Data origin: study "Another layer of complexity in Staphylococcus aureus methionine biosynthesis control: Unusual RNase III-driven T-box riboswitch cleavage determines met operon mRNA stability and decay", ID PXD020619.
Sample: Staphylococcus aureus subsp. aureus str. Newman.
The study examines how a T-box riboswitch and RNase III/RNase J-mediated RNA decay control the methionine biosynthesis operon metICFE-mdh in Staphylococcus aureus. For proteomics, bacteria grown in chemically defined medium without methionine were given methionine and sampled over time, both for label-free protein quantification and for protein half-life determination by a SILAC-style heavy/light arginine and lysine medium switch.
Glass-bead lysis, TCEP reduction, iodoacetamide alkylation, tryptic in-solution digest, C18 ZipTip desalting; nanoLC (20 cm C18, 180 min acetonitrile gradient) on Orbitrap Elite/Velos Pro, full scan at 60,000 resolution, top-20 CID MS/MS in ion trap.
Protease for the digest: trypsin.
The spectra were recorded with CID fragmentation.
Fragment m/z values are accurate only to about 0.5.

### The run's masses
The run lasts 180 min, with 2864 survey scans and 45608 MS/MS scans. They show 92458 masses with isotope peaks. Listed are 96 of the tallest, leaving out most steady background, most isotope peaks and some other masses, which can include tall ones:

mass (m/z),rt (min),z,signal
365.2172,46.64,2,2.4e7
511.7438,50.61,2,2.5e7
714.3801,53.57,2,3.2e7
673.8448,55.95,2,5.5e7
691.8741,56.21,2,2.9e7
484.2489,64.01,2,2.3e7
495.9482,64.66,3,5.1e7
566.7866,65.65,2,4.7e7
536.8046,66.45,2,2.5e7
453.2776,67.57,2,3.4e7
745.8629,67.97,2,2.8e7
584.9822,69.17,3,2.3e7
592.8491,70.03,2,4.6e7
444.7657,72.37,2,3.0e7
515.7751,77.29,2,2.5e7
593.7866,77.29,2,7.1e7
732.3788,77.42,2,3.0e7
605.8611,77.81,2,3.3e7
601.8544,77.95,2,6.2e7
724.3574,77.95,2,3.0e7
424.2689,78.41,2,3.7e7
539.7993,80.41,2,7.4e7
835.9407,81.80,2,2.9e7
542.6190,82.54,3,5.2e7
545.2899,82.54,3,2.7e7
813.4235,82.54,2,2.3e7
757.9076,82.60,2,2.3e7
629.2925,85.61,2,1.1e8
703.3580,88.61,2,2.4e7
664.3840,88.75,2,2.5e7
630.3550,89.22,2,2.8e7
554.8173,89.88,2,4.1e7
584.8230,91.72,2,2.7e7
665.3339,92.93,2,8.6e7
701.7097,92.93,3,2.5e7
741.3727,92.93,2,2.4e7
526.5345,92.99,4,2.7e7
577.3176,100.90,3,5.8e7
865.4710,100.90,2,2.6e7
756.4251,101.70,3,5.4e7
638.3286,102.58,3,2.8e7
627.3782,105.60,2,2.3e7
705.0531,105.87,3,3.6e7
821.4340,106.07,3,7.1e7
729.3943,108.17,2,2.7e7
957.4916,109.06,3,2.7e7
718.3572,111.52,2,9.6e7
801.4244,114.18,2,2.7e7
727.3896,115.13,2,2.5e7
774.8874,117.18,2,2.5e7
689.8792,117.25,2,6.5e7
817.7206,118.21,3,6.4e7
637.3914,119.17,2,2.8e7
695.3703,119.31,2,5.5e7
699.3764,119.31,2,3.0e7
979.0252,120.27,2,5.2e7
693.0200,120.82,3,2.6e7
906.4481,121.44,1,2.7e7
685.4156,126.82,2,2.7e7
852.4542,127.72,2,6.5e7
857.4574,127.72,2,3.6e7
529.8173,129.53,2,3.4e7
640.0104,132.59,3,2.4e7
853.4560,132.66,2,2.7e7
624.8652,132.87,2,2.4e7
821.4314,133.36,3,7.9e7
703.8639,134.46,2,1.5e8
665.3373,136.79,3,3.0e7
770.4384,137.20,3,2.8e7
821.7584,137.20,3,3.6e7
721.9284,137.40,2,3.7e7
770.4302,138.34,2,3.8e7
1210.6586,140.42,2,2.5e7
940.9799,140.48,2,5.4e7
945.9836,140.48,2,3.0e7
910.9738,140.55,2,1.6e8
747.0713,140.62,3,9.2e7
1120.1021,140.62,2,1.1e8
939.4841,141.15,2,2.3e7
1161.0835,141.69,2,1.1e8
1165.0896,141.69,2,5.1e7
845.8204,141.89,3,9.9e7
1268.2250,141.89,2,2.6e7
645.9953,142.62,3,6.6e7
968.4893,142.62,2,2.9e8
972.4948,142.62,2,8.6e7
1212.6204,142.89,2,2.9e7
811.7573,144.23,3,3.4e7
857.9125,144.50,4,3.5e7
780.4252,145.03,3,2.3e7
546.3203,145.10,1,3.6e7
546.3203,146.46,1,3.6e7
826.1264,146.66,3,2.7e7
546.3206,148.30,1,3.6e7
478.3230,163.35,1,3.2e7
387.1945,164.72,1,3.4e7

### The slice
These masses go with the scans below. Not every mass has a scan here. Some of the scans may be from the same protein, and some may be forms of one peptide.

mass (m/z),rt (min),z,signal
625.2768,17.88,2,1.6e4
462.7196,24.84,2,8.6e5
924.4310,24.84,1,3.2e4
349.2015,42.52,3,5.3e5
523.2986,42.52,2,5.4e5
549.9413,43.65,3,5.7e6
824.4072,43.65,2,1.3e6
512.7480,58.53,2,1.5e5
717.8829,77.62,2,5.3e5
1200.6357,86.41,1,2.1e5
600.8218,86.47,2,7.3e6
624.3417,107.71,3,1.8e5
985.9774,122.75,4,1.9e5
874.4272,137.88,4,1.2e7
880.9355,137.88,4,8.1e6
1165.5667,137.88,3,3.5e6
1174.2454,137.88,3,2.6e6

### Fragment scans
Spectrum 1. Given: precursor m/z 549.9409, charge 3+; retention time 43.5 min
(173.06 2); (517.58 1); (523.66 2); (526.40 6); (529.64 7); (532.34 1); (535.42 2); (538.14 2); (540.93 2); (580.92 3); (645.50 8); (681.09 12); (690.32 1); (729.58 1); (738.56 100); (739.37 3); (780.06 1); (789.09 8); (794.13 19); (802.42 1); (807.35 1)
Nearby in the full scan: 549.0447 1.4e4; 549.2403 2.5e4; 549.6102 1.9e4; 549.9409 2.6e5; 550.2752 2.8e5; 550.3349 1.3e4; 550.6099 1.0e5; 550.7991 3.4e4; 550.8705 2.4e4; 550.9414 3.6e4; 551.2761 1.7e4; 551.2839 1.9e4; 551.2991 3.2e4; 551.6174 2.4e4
Ions assigned:
y10^2	580.92
y11^2	645.50
y12^2	681.09
y13^2	738.56
y14^2	789.09
y14^3	526.40
Proposed sequence: ATDAENVEKEEAITK
Match confidence: 99%

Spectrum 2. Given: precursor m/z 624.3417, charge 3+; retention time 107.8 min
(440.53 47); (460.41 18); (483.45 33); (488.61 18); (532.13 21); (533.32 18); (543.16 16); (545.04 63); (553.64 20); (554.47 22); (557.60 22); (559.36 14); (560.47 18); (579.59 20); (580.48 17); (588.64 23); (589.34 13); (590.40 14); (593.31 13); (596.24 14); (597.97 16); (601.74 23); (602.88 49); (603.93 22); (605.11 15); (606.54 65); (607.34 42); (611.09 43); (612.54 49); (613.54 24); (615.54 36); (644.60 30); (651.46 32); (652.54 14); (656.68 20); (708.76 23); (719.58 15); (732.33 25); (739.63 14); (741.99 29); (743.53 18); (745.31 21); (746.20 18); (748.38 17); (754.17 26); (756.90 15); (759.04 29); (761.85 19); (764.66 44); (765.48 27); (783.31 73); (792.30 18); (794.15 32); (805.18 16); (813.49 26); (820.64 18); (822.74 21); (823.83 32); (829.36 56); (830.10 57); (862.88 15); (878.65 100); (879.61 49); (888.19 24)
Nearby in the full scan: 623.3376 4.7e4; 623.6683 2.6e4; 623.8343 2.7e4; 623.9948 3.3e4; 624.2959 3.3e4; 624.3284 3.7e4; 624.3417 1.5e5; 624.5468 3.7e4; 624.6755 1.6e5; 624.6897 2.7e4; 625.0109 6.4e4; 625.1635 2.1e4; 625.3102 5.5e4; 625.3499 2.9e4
Ions assigned:
y5	651.46
y6	764.66
y7	878.65
y9^2	545.04
b7	783.31
b11^2	611.09
b14^2	813.49
b10^2 or a5	554.47
y5 isotope	652.54
y7 isotope	879.61
Proposed sequence: VHTIMSNPLNIELYVK
Match confidence: 99%

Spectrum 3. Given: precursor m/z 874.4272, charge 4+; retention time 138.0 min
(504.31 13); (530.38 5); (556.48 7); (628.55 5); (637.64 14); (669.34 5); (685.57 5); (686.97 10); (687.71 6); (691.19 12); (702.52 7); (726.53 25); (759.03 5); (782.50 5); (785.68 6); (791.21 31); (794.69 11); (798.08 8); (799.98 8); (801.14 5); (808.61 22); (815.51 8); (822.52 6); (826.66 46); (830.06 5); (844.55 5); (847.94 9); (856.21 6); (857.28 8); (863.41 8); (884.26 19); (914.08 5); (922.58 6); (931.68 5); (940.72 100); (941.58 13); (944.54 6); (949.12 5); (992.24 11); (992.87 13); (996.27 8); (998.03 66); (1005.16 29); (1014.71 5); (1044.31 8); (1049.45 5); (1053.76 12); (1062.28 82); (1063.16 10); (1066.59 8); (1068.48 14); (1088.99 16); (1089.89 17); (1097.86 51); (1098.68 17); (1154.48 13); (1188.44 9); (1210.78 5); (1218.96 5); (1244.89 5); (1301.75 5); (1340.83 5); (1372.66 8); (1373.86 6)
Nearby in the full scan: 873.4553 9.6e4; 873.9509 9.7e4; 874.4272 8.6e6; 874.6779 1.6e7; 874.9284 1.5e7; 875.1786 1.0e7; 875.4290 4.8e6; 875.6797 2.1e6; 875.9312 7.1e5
Ions assigned:
y6	822.52
y8	1066.59
y13^2	791.21
y14^2	826.66
y15^2	884.26
y16^2	940.72
y17^2	1005.16
y18^2	1062.28
y19^2	1097.86
y20^2	1154.48
y26^3	998.03
b4	504.31
b8	944.54
b9^2	530.38
b10	1188.44
b11	1301.75
b12	1372.66
b12^2	686.97
b14^2	808.61
b12 isotope	1373.86
Proposed sequence: FKEVPELTDEIANELDAEANTVDEYKENLR
Match confidence: 99%

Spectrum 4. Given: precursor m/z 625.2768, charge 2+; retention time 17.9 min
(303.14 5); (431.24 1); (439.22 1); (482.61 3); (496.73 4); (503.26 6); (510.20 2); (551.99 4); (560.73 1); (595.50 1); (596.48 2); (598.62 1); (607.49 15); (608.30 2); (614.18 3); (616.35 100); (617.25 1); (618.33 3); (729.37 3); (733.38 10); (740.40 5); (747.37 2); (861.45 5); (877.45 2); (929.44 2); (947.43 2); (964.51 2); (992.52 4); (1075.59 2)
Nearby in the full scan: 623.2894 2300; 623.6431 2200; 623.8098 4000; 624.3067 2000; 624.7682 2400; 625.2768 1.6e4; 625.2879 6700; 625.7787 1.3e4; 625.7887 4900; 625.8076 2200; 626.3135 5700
Ions assigned:
y2	303.14
y4	503.26
y5	618.33
y6	733.38
y7	861.45
y8	992.52
y8^2	496.73
b6	747.37
b8	947.43
y9-H2O^2	551.99
b5-H2O	614.18
b6-H2O	729.37
b8-H2O	929.44
parent-H2O^2	616.35
Proposed sequence: EQMKDDAEQR
Match confidence: 99%

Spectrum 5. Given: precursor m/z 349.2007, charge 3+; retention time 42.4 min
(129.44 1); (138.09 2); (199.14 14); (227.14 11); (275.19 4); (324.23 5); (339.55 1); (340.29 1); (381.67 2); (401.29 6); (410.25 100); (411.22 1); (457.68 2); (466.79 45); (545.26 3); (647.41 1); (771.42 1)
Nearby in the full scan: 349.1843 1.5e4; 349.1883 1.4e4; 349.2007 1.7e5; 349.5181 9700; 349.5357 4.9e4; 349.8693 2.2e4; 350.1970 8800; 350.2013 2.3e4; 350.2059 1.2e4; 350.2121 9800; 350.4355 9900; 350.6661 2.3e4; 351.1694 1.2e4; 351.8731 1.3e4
Ions assigned:
y2	275.19
y6	647.41
y6^2	324.23
y7^2	381.67
y8^2	410.25
y9^2	466.79
b2	227.14
b8	771.42
y8-H2O^2	401.29
a2	199.14
Proposed sequence: ILGN[Deamidated]GSLDKK
Match confidence: 98%

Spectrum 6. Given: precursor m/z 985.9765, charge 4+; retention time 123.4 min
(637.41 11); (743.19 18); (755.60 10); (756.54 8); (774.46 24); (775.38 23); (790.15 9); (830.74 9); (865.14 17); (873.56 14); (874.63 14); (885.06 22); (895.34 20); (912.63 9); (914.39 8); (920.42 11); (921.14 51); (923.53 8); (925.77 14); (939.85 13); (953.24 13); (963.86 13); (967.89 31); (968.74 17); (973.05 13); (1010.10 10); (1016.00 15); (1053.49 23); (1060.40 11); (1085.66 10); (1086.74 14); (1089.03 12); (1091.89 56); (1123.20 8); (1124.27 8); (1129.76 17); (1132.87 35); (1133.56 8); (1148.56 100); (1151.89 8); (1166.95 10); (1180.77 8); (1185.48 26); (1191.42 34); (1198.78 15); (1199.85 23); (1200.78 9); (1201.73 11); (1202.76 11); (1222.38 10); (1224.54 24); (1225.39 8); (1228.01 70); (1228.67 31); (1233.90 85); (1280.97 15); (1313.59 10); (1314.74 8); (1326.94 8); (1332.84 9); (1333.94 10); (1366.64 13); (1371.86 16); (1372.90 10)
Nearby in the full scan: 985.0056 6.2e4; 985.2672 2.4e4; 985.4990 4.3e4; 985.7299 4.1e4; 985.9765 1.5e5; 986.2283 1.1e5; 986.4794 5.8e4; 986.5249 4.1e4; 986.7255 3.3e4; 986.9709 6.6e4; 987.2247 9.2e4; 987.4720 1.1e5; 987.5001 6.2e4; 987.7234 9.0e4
Ions assigned:
y14^2	874.63
y17^2	1060.40
y18^2	1089.03
y19^2	1132.87
y22^2	1326.94
y24^3	973.05
y27^3	1091.89
y29^3	1148.56
y31^3	1233.90
b21-H2O^2	1202.76
Proposed sequence: IQQQGLDLQTYFQISGQDETQLREQMKDDAEQR picked at isotope +1
Match confidence: 35%
Next best: something else - 65%

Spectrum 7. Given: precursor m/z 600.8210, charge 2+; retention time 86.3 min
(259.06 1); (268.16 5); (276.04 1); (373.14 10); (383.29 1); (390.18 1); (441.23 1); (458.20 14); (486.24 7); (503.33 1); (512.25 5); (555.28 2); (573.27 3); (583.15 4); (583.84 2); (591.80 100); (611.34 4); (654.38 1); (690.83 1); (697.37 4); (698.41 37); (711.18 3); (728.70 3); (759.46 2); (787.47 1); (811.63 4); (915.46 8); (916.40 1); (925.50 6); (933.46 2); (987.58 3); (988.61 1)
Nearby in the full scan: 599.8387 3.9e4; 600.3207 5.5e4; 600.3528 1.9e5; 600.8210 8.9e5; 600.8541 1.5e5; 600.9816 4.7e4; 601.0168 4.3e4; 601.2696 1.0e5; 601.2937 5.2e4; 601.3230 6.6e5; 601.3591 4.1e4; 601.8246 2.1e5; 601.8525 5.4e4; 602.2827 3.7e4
Ions assigned:
y2	268.16
y3	383.29
y4	512.25
y5	611.34
y6	698.41
y7	811.63
y8	925.50
b3	390.18
b8	933.46
b3-NH3	373.14
b4-NH3	486.24
b5-NH3	573.27
b8-H2O	915.46
parent-H2O^2	591.80
Proposed sequence: QFNISVEDIK[Label:13C(6)15N(2)]
Match confidence: 99%

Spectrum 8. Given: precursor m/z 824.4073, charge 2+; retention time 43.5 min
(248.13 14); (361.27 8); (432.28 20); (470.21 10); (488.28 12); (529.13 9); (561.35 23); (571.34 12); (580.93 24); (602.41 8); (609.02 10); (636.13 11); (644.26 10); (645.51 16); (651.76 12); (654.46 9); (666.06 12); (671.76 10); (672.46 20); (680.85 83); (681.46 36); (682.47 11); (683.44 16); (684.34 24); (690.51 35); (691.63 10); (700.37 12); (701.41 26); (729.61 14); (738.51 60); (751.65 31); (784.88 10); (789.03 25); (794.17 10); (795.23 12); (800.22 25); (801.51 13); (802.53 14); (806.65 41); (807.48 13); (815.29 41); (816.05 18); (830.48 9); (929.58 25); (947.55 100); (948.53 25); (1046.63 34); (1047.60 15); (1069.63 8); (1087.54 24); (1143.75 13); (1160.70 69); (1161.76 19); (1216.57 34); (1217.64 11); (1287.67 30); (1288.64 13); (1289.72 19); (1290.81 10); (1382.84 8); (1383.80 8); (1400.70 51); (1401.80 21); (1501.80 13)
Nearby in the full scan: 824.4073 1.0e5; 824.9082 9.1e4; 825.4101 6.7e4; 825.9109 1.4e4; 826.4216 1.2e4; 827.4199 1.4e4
Same neutral mass as scan 1, at another charge and at about the same time. Recurring here: that scan's y10^2, y11^2, y12^2, y13^2 and y14^2.
Ions assigned:
y2	248.13
y3	361.27
y4	432.28
y5	561.35
y6	690.51
y8	947.55
y9	1046.63
y10	1160.70
y10^2	580.93
y11	1289.72
y11^2	645.51
y12^2	680.85
y13^2	738.51
y14^2	789.03
b5	488.28
b6	602.41
b7	701.41
b8	830.48
b10	1087.54
b11	1216.57
b11^2	609.02
b12	1287.67
b13	1400.70
b14	1501.80
b14^2	751.65
y7-NH3	801.51
y8-H2O	929.58
b5-H2O	470.21
b7-H2O	683.44
b7-NH3	684.34
b10-H2O	1069.63
b13-H2O	1382.84
parent-H2O^2	815.29
y6 isotope	691.63
y8 isotope	948.53
y9 isotope	1047.60
y10 isotope	1161.76
b11 isotope	1217.64
b12 isotope	1288.64
y11 isotope	1290.81
b13 isotope	1401.80
Proposed sequence: ATDAENVEKEEAITK
Match confidence: 99%

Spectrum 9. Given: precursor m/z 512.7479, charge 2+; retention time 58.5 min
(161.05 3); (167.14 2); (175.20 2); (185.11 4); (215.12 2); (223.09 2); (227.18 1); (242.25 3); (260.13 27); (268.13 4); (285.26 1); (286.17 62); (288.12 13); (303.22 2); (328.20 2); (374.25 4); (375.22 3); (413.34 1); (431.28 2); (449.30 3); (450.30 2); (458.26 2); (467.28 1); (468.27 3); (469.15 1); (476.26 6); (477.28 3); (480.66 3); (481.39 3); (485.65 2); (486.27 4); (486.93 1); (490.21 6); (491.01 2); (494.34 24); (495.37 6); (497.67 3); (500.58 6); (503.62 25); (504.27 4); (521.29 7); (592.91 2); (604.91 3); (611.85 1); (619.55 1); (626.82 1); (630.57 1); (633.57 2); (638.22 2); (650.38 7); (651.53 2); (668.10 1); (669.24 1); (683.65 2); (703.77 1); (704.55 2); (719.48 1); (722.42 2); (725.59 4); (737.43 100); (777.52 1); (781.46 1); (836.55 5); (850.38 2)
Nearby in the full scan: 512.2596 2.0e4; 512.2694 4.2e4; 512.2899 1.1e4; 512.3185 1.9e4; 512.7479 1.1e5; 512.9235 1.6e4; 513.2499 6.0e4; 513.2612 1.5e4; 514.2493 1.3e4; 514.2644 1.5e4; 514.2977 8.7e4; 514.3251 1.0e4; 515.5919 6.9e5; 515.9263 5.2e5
Ions assigned:
y1	175.20
y2	303.22
y3	374.25
y4	521.29
y5	650.38
y6	737.43
y7	836.55
b2	288.12
b3	375.22
y2-NH3	286.17
b4-H2O	486.27
a1	161.05
a2	260.13
a4	476.26
parent-H2O^2	503.62
y5 isotope	651.53
Proposed sequence: [Carbamidomethyl]-MVSEFAQR
Match confidence: 90%

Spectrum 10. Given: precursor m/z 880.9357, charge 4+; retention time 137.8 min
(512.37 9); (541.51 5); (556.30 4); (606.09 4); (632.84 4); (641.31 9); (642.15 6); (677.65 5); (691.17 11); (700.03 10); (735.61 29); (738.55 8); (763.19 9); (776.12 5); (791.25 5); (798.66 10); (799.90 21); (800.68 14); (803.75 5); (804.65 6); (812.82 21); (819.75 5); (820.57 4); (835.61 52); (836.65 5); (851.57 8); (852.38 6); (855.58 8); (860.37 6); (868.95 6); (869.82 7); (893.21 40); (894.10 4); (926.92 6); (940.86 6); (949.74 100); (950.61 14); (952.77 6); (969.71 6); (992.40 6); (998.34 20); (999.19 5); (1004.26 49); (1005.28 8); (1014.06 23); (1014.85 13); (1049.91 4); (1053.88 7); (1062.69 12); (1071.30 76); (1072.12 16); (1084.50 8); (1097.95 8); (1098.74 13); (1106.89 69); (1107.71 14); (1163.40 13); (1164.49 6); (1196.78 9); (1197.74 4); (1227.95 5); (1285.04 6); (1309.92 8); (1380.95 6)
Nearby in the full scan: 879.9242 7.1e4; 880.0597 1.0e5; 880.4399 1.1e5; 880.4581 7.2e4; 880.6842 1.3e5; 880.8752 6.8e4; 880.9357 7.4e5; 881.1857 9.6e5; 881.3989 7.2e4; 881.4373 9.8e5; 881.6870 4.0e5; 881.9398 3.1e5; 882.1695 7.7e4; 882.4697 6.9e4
Ions assigned:
y8	1084.50
y11^2	700.03
y12^2	735.61
y13^2	799.90
y14^2	835.61
y15^2	893.21
y16^2	949.74
y17^2	1014.06
y18^2	1071.30
y19^2	1106.89
y20^2	1163.40
y22^2	1285.04
y26^3	1004.26
b4	512.37
b7	851.57
b10	1196.78
b11	1309.92
b12^2	691.17
b15^2	868.95
b14^2 or y21-H2O^3	812.82
b10 isotope	1197.74
Proposed sequence: FK[Label:13C(6)15N(2)]EVPELTDEIANELDAEANTVDEYK[Label:13C(6)15N(2)]ENLR[Label:13C(6)15N(4)]
Match confidence: 99%

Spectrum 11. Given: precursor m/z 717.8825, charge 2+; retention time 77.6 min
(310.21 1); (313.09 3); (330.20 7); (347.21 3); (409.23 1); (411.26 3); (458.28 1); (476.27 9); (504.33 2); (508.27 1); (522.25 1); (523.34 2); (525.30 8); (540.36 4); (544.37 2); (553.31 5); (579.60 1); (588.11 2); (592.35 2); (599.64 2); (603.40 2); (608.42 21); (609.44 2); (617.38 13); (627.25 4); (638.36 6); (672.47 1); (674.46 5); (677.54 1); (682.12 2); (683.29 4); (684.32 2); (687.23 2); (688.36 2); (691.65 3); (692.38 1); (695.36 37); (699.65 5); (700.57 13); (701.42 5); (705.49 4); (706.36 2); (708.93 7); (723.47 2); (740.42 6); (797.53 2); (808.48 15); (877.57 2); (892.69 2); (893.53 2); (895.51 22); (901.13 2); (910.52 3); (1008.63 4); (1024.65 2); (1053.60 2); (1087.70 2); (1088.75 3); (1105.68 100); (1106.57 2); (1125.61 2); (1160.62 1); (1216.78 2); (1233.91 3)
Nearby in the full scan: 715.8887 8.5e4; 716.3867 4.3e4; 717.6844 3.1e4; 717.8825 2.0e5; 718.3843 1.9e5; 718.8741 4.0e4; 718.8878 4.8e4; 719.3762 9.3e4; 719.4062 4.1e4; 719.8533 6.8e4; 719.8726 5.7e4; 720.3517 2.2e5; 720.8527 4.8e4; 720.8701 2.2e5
Ions assigned:
y2	310.21
y3	411.26
y4	525.30
y5	638.36
y6	695.36
y7	808.48
y8	895.51
y9	1008.63
y10	1105.68
y10^2	553.31
y11^2	617.38
y12^2	674.46
b3	330.20
b5	540.36
b6	627.25
b7	740.42
b9	910.52
b10	1024.65
y11-H2O^2	608.42
b3-NH3	313.09
b5-NH3	523.34
b9-NH3	893.53
parent-H2O^2	708.93
y10 isotope	1106.57
Proposed sequence: SNQPLSLGLNTYK
Match confidence: 99%

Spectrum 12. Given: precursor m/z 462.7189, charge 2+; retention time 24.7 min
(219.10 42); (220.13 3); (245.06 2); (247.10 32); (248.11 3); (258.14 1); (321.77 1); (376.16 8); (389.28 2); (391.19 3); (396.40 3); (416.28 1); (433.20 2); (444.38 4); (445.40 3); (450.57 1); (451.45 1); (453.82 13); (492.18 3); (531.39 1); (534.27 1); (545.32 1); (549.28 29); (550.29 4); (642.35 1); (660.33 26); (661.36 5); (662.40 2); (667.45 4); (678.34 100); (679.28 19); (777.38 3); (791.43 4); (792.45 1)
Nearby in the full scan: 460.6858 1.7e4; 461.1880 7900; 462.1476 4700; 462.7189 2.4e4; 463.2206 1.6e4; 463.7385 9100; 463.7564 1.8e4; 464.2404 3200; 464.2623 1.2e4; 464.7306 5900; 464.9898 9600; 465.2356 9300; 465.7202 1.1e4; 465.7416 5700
Ions assigned:
y3	391.19
y4	492.18
y5	549.28
y6	678.34
y7	777.38
b2	247.10
b3	376.16
b4	433.20
b5	534.27
b7	791.43
b7^2	396.40
y6-H2O	660.33
a2	219.10
parent-H2O^2	453.82
y5 isotope	550.29
y6 isotope	679.28
b7 isotope	792.45
Proposed sequence: FVEGTKED
Match confidence: 99%

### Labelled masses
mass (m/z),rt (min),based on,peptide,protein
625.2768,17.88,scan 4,EQMKDDAEQR,tig
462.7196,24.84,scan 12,FVEGTKED,tig
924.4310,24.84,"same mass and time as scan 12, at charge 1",FVEGTKED,tig
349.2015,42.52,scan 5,ILGN[Deamidated]GSLDKK,rplO
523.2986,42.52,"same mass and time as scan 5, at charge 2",ILGN[Deamidated]GSLDKK,rplO
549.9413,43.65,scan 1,ATDAENVEKEEAITK,tig
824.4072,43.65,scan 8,ATDAENVEKEEAITK,tig
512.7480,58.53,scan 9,[Carbamidomethyl]-MVSEFAQR,tig
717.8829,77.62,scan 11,SNQPLSLGLNTYK,ald2
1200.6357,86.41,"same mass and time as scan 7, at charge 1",QFNISVEDIK[Label:13C(6)15N(2)],tig
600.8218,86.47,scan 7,QFNISVEDIK[Label:13C(6)15N(2)],tig
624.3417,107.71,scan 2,VHTIMSNPLNIELYVK,ald2
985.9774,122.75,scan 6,IQQQGLDLQTYFQISGQDETQLREQMKDDAEQR picked at isotope +1 (only a guess),"tig, if the peptide is right"
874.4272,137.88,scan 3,FKEVPELTDEIANELDAEANTVDEYKENLR,tig
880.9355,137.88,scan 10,FK[Label:13C(6)15N(2)]EVPELTDEIANELDAEANTVDEYK[Label:13C(6)15N(2)]ENLR[Label:13C(6)15N(4)],tig
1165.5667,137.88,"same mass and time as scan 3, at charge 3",FKEVPELTDEIANELDAEANTVDEYKENLR,tig
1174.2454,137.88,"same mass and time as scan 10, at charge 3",FK[Label:13C(6)15N(2)]EVPELTDEIANELDAEANTVDEYK[Label:13C(6)15N(2)]ENLR[Label:13C(6)15N(4)],tig

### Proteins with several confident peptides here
- Scans 1, 3, 4, 7, 8, 9, 10 and 12: 6 peptides of Trigger factor (tig, P66934). These scans cover residues 244-273, 281-295, 316-323, 347-356, 389-398 and 426-433 of its 433 residues. Scan 6 may belong here too.
- Scans 2 and 11: 2 peptides of Alanine dehydrogenase 2 (ald2, Q931P7). These scans cover residues 214-229 and 335-347 of its 372 residues.